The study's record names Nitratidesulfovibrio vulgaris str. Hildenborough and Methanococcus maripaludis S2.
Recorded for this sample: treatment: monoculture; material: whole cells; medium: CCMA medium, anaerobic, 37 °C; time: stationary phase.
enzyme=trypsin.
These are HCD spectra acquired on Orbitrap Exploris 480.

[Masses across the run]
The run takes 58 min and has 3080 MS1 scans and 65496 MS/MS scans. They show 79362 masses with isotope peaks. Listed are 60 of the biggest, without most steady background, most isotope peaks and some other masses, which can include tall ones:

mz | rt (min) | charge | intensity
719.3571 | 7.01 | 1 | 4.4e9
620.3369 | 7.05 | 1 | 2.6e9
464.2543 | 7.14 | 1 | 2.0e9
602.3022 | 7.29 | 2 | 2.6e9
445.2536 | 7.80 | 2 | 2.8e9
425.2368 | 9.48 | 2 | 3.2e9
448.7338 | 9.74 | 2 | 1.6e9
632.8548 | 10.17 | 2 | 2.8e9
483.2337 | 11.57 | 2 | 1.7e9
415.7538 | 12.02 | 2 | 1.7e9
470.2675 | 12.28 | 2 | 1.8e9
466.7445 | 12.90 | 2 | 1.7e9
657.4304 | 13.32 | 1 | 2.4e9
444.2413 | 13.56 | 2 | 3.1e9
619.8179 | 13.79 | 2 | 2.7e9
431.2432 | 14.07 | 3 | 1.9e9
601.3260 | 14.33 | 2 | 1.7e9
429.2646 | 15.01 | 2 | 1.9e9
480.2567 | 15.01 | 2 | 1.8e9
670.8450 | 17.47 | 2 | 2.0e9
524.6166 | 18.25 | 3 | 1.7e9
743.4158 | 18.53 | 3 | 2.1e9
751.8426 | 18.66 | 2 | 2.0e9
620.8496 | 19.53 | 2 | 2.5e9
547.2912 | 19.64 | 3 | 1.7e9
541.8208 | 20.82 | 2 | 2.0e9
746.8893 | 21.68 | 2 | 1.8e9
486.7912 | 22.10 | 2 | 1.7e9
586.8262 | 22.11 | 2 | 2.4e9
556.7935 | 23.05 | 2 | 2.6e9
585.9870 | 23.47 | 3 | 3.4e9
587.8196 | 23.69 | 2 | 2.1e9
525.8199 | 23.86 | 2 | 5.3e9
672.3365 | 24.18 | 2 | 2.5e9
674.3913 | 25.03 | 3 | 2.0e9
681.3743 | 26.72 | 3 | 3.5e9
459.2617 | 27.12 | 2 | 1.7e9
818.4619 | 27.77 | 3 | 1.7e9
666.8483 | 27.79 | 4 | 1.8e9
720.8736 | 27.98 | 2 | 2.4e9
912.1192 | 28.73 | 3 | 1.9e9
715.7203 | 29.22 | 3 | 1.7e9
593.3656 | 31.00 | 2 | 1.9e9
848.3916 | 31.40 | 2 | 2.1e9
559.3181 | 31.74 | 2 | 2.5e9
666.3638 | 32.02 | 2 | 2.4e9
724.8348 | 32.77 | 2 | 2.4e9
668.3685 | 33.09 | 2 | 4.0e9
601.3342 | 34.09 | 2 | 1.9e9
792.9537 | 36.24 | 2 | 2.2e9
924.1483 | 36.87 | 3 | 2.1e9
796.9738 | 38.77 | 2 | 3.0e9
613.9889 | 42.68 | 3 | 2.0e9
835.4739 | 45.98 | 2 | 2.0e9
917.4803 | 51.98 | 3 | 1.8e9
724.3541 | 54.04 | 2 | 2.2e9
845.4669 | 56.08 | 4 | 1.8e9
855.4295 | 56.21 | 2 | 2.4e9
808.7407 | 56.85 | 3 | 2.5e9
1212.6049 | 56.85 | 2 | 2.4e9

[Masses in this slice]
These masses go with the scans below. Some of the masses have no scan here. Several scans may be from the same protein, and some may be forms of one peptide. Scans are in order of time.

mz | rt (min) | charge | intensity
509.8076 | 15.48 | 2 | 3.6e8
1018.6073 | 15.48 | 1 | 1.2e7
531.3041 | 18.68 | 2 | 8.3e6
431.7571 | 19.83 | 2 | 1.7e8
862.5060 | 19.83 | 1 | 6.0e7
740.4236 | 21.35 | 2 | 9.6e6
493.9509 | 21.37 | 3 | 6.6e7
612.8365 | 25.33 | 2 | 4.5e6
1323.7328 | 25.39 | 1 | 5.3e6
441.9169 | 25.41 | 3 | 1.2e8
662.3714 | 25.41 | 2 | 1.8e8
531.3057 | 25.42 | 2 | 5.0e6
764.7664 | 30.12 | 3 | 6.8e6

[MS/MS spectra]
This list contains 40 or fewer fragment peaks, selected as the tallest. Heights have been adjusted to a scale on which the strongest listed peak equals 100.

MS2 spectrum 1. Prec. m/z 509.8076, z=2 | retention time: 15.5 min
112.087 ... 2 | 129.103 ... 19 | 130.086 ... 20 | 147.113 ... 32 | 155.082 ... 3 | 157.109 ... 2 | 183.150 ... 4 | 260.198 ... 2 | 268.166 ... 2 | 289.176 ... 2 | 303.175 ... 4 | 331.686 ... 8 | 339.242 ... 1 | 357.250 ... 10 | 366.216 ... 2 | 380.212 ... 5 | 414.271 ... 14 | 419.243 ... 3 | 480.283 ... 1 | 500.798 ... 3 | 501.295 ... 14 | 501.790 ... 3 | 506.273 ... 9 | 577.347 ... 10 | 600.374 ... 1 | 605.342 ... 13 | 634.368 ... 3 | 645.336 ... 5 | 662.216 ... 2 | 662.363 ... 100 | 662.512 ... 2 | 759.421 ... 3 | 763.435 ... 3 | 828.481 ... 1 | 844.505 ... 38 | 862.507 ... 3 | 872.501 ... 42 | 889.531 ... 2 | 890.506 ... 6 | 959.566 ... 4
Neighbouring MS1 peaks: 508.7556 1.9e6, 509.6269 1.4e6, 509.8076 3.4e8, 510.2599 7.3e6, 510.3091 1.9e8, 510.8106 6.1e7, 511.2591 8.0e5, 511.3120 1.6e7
Leading candidate: RVYSVGPLK
Est. probability: 99%
From: Small ribosomal subunit protein uS2 (rps2, Q6LZG2)
Annotated peaks:
m/z 147.113: y1
m/z 260.198: y2
m/z 357.250: y3
m/z 414.271: y4
m/z 600.374: y6
m/z 763.435: y7
m/z 862.507: y8
m/z 419.243: b3
m/z 506.273: b4
m/z 605.342: b5
m/z 303.175: b5^2+
m/z 662.363: b6
m/z 331.686: b6^2+
m/z 759.421: b7
m/z 380.212: b7^2+
m/z 872.501: b8
m/z 129.103: y1-H2O
m/z 130.086: y1-NH3
m/z 339.242: y3-H2O
m/z 645.336: b6-NH3
m/z 577.347: a5
m/z 634.368: a6
m/z 844.505: a8
m/z 500.798: precursor-H2O^2+
m/z 501.295: precursor-NH3^2+
m/z 155.082: internal GP
m/z 268.166: internal GPL
m/z 112.087: immonium R-NH3

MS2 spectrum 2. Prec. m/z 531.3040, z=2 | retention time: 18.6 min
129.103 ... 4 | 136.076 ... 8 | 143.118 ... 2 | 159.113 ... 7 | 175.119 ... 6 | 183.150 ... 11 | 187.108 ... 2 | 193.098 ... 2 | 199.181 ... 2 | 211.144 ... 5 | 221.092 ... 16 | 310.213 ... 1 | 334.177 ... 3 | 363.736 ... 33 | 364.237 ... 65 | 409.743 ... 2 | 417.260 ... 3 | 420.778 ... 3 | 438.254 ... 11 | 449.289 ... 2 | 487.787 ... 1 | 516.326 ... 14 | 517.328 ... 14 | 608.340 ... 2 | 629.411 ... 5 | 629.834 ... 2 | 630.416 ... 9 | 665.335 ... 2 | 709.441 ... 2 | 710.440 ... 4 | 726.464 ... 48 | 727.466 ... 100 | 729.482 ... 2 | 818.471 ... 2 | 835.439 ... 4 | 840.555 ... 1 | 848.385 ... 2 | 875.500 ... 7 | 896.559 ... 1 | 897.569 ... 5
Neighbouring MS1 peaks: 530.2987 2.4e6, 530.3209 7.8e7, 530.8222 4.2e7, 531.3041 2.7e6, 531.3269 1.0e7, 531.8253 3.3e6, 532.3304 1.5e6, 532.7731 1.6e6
Leading candidate: SVGPLKEFGK
Est. probability: 70%
From: Small ribosomal subunit protein uS2 (rps2, Q6LZG2), if the peptide is right
Annotated peaks:
m/z 608.340: y5
m/z 818.471: y7
m/z 409.743: y7^2+
m/z 875.500: y8
m/z 438.254: y8^2+
m/z 487.787: y9^2+
m/z 187.108: b2
m/z 129.103: y1-H2O
m/z 334.177: y3-NH3
m/z 159.113: a2

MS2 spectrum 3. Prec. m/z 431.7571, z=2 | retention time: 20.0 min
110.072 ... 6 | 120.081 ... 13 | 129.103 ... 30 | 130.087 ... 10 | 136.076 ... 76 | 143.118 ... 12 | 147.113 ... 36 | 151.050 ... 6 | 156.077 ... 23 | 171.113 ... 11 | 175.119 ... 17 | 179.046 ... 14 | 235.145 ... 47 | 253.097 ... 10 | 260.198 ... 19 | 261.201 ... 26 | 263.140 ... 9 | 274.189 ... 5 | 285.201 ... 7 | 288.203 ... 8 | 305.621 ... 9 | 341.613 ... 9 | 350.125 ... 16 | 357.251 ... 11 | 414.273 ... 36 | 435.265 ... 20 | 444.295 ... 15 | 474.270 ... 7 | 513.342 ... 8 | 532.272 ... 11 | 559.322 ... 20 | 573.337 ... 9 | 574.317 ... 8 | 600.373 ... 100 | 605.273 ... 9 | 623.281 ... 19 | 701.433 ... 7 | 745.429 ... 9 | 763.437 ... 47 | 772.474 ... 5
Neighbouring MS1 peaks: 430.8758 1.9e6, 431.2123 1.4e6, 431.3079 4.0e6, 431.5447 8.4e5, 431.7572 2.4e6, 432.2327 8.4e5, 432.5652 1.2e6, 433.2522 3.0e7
Compared with scan 1, the neutral mass is about 156.10 Da lighter. Recurring here: scan 1's y1, y2, y3, y4, y6 and y7. Moved by the same mass: that scan's b3 to 263.140 (b2 here).
Leading candidate: VYSVGPLK
Est. probability: 99%
From: Small ribosomal subunit protein uS2 (rps2, Q6LZG2)
Annotated peaks:
m/z 147.113: y1
m/z 260.198: y2
m/z 357.251: y3
m/z 414.273: y4
m/z 513.342: y5
m/z 600.373: y6
m/z 763.437: y7
m/z 263.140: b2
m/z 129.103: y1-H2O
m/z 130.087: y1-NH3
m/z 745.429: y7-H2O
m/z 235.145: a2
m/z 136.076: immonium Y

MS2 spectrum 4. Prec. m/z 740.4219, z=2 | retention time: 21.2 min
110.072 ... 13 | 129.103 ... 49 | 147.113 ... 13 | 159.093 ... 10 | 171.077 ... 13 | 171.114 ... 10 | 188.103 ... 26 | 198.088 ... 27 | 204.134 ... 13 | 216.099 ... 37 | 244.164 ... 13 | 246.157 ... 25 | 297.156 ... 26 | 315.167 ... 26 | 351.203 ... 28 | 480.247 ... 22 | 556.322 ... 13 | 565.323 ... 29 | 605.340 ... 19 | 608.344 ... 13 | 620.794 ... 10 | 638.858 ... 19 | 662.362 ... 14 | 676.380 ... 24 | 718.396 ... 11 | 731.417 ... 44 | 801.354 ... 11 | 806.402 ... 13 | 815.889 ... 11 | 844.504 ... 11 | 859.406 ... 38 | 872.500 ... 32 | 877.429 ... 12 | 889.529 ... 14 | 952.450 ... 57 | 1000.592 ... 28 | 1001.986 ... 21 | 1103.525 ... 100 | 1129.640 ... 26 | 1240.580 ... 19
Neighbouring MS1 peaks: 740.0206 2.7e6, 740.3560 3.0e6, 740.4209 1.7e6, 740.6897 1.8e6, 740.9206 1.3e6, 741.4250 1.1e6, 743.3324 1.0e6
Against scan 1, this peptide measures about 461.23 Da heavier. The peaks in common include scan 1's b5, b6, b8 and y1.
Leading candidate: RVYSVGPLKEFGK
Est. probability: 99%
From: Small ribosomal subunit protein uS2 (rps2, Q6LZG2)
Annotated peaks:
m/z 147.113: y1
m/z 204.134: y2
m/z 351.203: y3
m/z 480.247: y4
m/z 608.344: y5
m/z 605.340: b5
m/z 662.362: b6
m/z 872.500: b8
m/z 1000.592: b9
m/z 1129.640: b10
m/z 565.323: b10^2+
m/z 638.858: b11^2+
m/z 129.103: y1-H2O
m/z 556.322: b10-H2O^2+
m/z 844.504: a8
m/z 731.417: precursor-H2O^2+
Probably co-isolated: NTVWSVQYHPEAGPGPHDAR (3+), giving b2 216.099, y2 246.157, b3 315.167, y9 877.429, y11 1103.525, y12 1240.580

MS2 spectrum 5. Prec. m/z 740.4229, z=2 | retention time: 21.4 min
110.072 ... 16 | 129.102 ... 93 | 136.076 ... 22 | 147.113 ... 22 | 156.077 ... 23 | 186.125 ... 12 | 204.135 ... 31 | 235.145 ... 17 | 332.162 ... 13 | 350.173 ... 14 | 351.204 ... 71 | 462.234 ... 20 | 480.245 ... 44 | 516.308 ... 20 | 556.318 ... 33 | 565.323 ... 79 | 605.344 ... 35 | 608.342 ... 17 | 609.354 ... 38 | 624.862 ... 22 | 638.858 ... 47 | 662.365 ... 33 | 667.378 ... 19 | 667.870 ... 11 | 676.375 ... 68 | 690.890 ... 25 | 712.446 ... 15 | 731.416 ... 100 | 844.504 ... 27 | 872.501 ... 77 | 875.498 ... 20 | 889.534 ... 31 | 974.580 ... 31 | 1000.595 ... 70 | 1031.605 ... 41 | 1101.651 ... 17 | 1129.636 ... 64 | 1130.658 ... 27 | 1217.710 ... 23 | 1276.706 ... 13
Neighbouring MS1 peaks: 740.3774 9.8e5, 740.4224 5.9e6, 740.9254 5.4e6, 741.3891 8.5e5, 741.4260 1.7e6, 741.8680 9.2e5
Same precursor as scan 4 and at about the same time. Shared peaks include that scan's b10, b10^2+, b11^2+, y1, y2, y3, y4 and y5.
Leading candidate: RVYSVGPLKEFGK
Est. probability: 99%
From: Small ribosomal subunit protein uS2 (rps2, Q6LZG2)
Annotated peaks:
m/z 147.113: y1
m/z 204.135: y2
m/z 351.204: y3
m/z 480.245: y4
m/z 608.342: y5
m/z 875.498: y8
m/z 974.580: y9
m/z 605.344: b5
m/z 662.365: b6
m/z 872.501: b8
m/z 1000.595: b9
m/z 1129.636: b10
m/z 565.323: b10^2+
m/z 1276.706: b11
m/z 638.858: b11^2+
m/z 129.102: y1-H2O
m/z 186.125: y2-H2O
m/z 462.234: y4-H2O
m/z 556.318: b10-H2O^2+
m/z 844.504: a8
m/z 1101.651: a10
m/z 731.416: precursor-H2O^2+
m/z 332.162: internal VYS-H2O
m/z 350.173: internal VYS
m/z 136.076: immonium Y

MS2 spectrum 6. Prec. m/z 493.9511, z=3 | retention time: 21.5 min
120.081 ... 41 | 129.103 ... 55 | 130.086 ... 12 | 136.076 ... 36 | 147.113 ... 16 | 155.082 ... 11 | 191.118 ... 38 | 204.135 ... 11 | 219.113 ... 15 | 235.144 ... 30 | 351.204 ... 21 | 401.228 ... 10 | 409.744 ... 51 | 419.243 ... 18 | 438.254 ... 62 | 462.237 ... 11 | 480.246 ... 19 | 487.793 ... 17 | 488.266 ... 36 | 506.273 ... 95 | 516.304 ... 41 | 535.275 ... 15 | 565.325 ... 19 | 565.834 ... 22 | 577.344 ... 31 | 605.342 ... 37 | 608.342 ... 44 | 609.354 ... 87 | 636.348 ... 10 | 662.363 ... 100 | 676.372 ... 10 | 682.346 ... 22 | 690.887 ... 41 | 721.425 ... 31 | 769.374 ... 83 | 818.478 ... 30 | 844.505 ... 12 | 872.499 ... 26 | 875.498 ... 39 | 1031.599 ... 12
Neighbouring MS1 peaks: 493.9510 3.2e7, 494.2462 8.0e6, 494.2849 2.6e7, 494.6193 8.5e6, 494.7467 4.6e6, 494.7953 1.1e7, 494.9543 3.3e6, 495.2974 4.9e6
The same neutral mass as scan 5, at another charge and at about the same time. The peaks in common include scan 5's b8, b10^2+, y1, y2, y3, y4, y5 and y8.
Leading candidate: RVYSVGPLKEFGK
Est. probability: 99%
From: Small ribosomal subunit protein uS2 (rps2, Q6LZG2)
Annotated peaks:
m/z 147.113: y1
m/z 204.135: y2
m/z 351.204: y3
m/z 480.246: y4
m/z 608.342: y5
m/z 721.425: y6
m/z 818.478: y7
m/z 409.744: y7^2+
m/z 875.498: y8
m/z 438.254: y8^2+
m/z 487.793: y9^2+
m/z 419.243: b3
m/z 506.273: b4
m/z 605.342: b5
m/z 662.363: b6
m/z 872.499: b8
m/z 565.325: b10^2+
m/z 129.103: y1-H2O
m/z 130.086: y1-NH3
m/z 462.237: y4-H2O
m/z 120.081: b2-NH3^2+
m/z 401.228: b3-H2O
m/z 577.344: a5
m/z 844.505: a8
m/z 155.082: internal GP
m/z 136.076: immonium Y

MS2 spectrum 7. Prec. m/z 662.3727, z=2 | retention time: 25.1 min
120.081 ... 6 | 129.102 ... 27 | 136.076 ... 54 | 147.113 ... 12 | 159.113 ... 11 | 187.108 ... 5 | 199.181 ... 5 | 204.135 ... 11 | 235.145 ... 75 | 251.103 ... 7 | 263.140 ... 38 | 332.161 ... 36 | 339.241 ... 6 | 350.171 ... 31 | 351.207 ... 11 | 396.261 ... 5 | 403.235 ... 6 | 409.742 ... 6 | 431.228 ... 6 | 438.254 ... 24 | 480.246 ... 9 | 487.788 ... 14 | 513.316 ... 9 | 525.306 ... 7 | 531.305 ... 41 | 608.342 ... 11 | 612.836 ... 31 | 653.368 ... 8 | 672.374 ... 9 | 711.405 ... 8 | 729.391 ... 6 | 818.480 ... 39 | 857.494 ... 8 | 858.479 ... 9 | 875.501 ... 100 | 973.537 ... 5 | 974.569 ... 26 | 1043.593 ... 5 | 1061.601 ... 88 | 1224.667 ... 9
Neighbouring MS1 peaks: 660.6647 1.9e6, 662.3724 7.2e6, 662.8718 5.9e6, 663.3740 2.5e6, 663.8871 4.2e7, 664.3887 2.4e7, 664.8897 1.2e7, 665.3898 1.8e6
Relative to scan 4, the neutral mass is about 156.10 Da lighter. The peaks in common include that scan's y1, y2, y3, y4 and y5. Moved by the same mass: that scan's b10 to 973.537 (b9 here).
Leading candidate: VYSVGPLKEFGK
Est. probability: 99%
From: Small ribosomal subunit protein uS2 (rps2, Q6LZG2)
Annotated peaks:
m/z 147.113: y1
m/z 204.135: y2
m/z 351.207: y3
m/z 480.246: y4
m/z 608.342: y5
m/z 818.480: y7
m/z 409.742: y7^2+
m/z 875.501: y8
m/z 438.254: y8^2+
m/z 974.569: y9
m/z 487.788: y9^2+
m/z 1061.601: y10
m/z 531.305: y10^2+
m/z 1224.667: y11
m/z 612.836: y11^2+
m/z 263.140: b2
m/z 350.171: b3
m/z 973.537: b9
m/z 129.102: y1-H2O
m/z 187.108: y2-NH3
m/z 857.494: y8-H2O
m/z 858.479: y8-NH3
m/z 1043.593: y10-H2O
m/z 332.161: b3-H2O
m/z 431.228: b4-H2O
m/z 235.145: a2
m/z 653.368: precursor-H2O^2+
m/z 251.103: internal YS
m/z 339.241: internal PLK
m/z 396.261: internal GPLK
m/z 672.374: internal PLKEFG
m/z 120.081: immonium F
m/z 136.076: immonium Y

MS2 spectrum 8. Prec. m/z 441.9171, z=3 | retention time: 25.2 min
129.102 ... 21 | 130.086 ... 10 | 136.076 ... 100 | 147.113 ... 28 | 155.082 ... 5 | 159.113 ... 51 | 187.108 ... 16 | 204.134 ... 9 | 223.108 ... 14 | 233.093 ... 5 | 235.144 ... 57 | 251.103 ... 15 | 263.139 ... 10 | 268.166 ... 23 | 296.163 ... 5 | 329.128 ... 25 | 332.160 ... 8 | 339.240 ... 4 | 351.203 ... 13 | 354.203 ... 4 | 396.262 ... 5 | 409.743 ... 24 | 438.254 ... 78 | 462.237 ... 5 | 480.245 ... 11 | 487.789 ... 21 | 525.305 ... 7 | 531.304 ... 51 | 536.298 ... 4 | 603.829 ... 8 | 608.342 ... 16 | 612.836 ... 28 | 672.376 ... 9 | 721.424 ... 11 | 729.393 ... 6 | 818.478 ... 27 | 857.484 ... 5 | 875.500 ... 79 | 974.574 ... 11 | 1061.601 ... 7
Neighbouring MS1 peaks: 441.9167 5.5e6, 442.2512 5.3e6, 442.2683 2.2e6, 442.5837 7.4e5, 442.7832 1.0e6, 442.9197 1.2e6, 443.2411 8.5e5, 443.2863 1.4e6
Same neutral mass as scan 7, at another charge and at about the same time. Shared peaks include scan 7's y7^2+, y8, y8^2+, y9, y9^2+, y10, y10^2+ and y11^2+.
Leading candidate: VYSVGPLKEFGK
Est. probability: 99%
From: Small ribosomal subunit protein uS2 (rps2, Q6LZG2)
Annotated peaks:
m/z 147.113: y1
m/z 204.134: y2
m/z 351.203: y3
m/z 480.245: y4
m/z 608.342: y5
m/z 721.424: y6
m/z 818.478: y7
m/z 409.743: y7^2+
m/z 875.500: y8
m/z 438.254: y8^2+
m/z 974.574: y9
m/z 487.789: y9^2+
m/z 1061.601: y10
m/z 531.304: y10^2+
m/z 612.836: y11^2+
m/z 263.139: b2
m/z 129.102: y1-H2O
m/z 130.086: y1-NH3
m/z 187.108: y2-NH3
m/z 462.237: y4-H2O
m/z 296.163: y5-NH3^2+
m/z 857.484: y8-H2O
m/z 603.829: y11-H2O^2+
m/z 332.160: b3-H2O
m/z 235.144: a2
m/z 155.082: internal GP
m/z 223.108: internal YS-CO
m/z 233.093: internal YS-H2O
m/z 251.103: internal YS
m/z 268.166: internal GPL
m/z 339.240: internal PLK
m/z 396.262: internal GPLK
m/z 672.376: internal PLKEFG
m/z 136.076: immonium Y

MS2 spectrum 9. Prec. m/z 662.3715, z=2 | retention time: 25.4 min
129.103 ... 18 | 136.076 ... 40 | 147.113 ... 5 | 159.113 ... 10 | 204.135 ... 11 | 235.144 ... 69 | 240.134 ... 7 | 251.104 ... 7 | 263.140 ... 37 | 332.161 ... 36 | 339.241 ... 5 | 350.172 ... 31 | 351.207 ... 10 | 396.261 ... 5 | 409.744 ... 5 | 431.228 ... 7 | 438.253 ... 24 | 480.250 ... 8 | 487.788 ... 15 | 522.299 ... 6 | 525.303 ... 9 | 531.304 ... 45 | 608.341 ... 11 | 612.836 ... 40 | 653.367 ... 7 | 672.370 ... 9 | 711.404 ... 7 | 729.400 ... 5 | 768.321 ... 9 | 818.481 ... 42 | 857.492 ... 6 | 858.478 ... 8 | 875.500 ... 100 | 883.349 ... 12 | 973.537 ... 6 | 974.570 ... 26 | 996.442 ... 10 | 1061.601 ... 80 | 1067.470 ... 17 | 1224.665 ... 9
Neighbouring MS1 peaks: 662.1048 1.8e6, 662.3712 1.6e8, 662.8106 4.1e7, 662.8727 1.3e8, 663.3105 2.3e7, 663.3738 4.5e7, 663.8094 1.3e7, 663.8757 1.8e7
The same neutral mass as scan 8, at another charge and at about the same time. Shared peaks include scan 8's y7^2+, y8, y8^2+, y9, y9^2+, y10, y10^2+ and y11^2+.
Leading candidate: VYSVGPLKEFGK
Est. probability: 99%
From: Small ribosomal subunit protein uS2 (rps2, Q6LZG2)
Annotated peaks:
m/z 147.113: y1
m/z 204.135: y2
m/z 351.207: y3
m/z 480.250: y4
m/z 608.341: y5
m/z 818.481: y7
m/z 409.744: y7^2+
m/z 875.500: y8
m/z 438.253: y8^2+
m/z 974.570: y9
m/z 487.788: y9^2+
m/z 1061.601: y10
m/z 531.304: y10^2+
m/z 1224.665: y11
m/z 612.836: y11^2+
m/z 263.140: b2
m/z 350.172: b3
m/z 973.537: b9
m/z 129.103: y1-H2O
m/z 857.492: y8-H2O
m/z 858.478: y8-NH3
m/z 522.299: y10-H2O^2+
m/z 332.161: b3-H2O
m/z 431.228: b4-H2O
m/z 235.144: a2
m/z 653.367: precursor-H2O^2+
m/z 251.104: internal YS
m/z 339.241: internal PLK
m/z 396.261: internal GPLK
m/z 672.370: internal PLKEFG
m/z 136.076: immonium Y

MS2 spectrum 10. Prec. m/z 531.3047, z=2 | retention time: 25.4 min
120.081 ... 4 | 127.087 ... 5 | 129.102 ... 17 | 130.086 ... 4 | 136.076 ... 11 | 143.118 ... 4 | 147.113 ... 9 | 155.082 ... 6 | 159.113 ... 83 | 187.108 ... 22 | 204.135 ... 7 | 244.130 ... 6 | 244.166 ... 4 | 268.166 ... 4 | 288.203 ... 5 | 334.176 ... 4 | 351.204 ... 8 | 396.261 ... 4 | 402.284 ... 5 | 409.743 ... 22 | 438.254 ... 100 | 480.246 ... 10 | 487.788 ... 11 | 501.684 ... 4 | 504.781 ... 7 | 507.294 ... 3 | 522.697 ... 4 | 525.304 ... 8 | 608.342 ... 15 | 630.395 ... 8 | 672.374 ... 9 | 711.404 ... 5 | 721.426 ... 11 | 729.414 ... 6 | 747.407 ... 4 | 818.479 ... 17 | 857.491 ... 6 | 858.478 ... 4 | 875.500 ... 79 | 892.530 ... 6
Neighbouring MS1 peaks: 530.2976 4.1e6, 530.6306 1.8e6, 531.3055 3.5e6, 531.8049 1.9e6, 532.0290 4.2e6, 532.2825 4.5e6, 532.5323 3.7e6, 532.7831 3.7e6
Relative to scan 9, the neutral mass is about 262.13 Da lighter. The two peak together, so the shorter may have broken off the longer in the ion source. Recurring here: scan 9's y3, y4, y5, y7, y7^2+, y8, y8^2+ and y9^2+. Moved by the same mass: scan 9's b9 to 711.404 (b7 here).
Leading candidate: SVGPLKEFGK
Est. probability: 99%
From: Small ribosomal subunit protein uS2 (rps2, Q6LZG2)
Annotated peaks:
m/z 147.113: y1
m/z 204.135: y2
m/z 351.204: y3
m/z 480.246: y4
m/z 608.342: y5
m/z 721.426: y6
m/z 818.479: y7
m/z 409.743: y7^2+
m/z 875.500: y8
m/z 438.254: y8^2+
m/z 487.788: y9^2+
m/z 187.108: b2
m/z 244.130: b3
m/z 711.404: b7
m/z 858.478: b8
m/z 129.102: y1-H2O
m/z 130.086: y1-NH3
m/z 334.176: y3-NH3
m/z 857.491: y8-H2O
m/z 159.113: a2
m/z 127.087: internal GP-CO
m/z 155.082: internal GP
m/z 268.166: internal GPL
m/z 396.261: internal GPLK
m/z 672.374: internal PLKEFG
m/z 120.081: immonium F

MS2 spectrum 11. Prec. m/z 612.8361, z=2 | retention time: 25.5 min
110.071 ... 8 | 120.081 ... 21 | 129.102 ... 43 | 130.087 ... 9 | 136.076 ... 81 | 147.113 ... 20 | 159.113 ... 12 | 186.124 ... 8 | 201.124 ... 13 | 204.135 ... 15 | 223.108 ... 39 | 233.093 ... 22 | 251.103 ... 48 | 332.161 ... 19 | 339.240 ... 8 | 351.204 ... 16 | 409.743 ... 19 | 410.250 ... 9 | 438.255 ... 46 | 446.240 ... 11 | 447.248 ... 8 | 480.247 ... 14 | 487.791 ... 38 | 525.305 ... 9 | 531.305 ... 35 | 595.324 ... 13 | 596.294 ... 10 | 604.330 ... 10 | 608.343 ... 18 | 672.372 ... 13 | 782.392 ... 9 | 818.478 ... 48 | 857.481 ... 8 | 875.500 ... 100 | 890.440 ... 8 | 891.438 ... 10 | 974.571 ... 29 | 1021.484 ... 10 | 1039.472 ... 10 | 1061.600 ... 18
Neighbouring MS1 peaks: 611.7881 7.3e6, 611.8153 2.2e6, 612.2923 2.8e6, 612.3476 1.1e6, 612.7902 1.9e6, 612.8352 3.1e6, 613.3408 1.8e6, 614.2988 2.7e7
Against scan 9, this peptide measures about 99.07 Da lighter. The peaks in common include that scan's y7, y7^2+, y8, y8^2+, y9, y9^2+, y10 and y10^2+. Moved by the same mass: that scan's b3 to 251.103 (b2 here).
Leading candidate: YSVGPLKEFGK
Est. probability: 99%
From: Small ribosomal subunit protein uS2 (rps2, Q6LZG2)
Annotated peaks:
m/z 147.113: y1
m/z 204.135: y2
m/z 351.204: y3
m/z 480.247: y4
m/z 608.343: y5
m/z 818.478: y7
m/z 409.743: y7^2+
m/z 875.500: y8
m/z 438.255: y8^2+
m/z 974.571: y9
m/z 487.791: y9^2+
m/z 1061.600: y10
m/z 531.305: y10^2+
m/z 251.103: b2
m/z 129.102: y1-H2O
m/z 130.087: y1-NH3
m/z 186.124: y2-H2O
m/z 233.093: b2-H2O
m/z 332.161: b3-H2O
m/z 223.108: a2
m/z 339.240: internal PLK
m/z 672.372: internal PLKEFG
m/z 120.081: immonium F
m/z 136.076: immonium Y

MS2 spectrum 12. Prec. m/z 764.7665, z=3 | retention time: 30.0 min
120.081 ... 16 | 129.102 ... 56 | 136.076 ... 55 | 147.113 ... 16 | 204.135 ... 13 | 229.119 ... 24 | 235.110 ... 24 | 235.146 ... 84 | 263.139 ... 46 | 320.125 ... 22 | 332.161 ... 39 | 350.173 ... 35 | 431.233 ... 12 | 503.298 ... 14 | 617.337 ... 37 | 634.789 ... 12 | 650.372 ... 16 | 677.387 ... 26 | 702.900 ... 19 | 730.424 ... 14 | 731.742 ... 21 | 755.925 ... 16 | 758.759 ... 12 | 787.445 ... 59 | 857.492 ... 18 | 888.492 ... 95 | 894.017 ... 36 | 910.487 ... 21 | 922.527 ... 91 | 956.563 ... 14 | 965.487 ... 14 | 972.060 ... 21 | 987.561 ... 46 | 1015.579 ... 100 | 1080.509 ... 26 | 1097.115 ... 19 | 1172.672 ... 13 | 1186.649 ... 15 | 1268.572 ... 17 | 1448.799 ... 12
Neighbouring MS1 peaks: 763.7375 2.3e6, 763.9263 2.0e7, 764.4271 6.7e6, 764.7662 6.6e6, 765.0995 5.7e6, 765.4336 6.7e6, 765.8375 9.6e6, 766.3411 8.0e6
Relative to scan 7, this peptide measures about 968.55 Da heavier. Shared peaks include scan 7's b2 and b3. Moved by the same mass, divided by the ion's charge: scan 7's y2 to 1172.672 (y12 here), y4 to 1448.799 (y14 here), y7^2+ to 894.017 (y17^2+ here), y8^2+ to 922.527 (y18^2+ here), y9^2+ to 972.060 (y19^2+ here).
Leading candidate: VYSVGPLKEFGKVTGINTVAGR
Est. probability: 99%
From: Small ribosomal subunit protein uS2 (rps2, Q6LZG2)
Annotated peaks:
m/z 503.298: y5
m/z 617.337: y6
m/z 730.424: y7
m/z 787.445: y8
m/z 888.492: y9
m/z 987.561: y10
m/z 1172.672: y12
m/z 1448.799: y14
m/z 894.017: y17^2+
m/z 922.527: y18^2+
m/z 972.060: y19^2+
m/z 1015.579: y20^2+
m/z 677.387: y20^3+
m/z 1097.115: y21^2+
m/z 731.742: y21^3+
m/z 263.139: b2
m/z 350.173: b3
m/z 702.900: b13^2+
m/z 332.161: b3-H2O
m/z 431.233: b4-H2O
m/z 235.146: a2
m/z 758.759: precursor-H2O^3+
m/z 120.081: immonium F
m/z 136.076: immonium Y

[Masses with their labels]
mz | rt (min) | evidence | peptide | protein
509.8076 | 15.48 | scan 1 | RVYSVGPLK | rps2
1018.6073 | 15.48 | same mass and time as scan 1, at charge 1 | RVYSVGPLK | rps2
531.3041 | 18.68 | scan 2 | SVGPLKEFGK (uncertain) | rps2, if the peptide is right
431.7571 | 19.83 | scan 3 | VYSVGPLK | rps2
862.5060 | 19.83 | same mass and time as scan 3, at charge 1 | VYSVGPLK | rps2
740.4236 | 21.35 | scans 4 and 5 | RVYSVGPLKEFGK | rps2
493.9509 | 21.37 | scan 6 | RVYSVGPLKEFGK | rps2
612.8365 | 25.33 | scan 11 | YSVGPLKEFGK | rps2
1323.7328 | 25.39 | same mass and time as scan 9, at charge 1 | VYSVGPLKEFGK | rps2
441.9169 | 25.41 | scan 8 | VYSVGPLKEFGK | rps2
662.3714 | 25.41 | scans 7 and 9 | VYSVGPLKEFGK | rps2
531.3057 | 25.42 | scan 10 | SVGPLKEFGK | rps2
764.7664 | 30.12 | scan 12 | VYSVGPLKEFGKVTGINTVAGR | rps2

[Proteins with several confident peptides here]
- Scans 1, 3, 4, 5, 6, 7, 8, 9, 10, 11 and 12: 7 peptides of Small ribosomal subunit protein uS2 (rps2, Q6LZG2). These scans cover residues 74-96 of its 220 residues. Scan 2 may belong here too.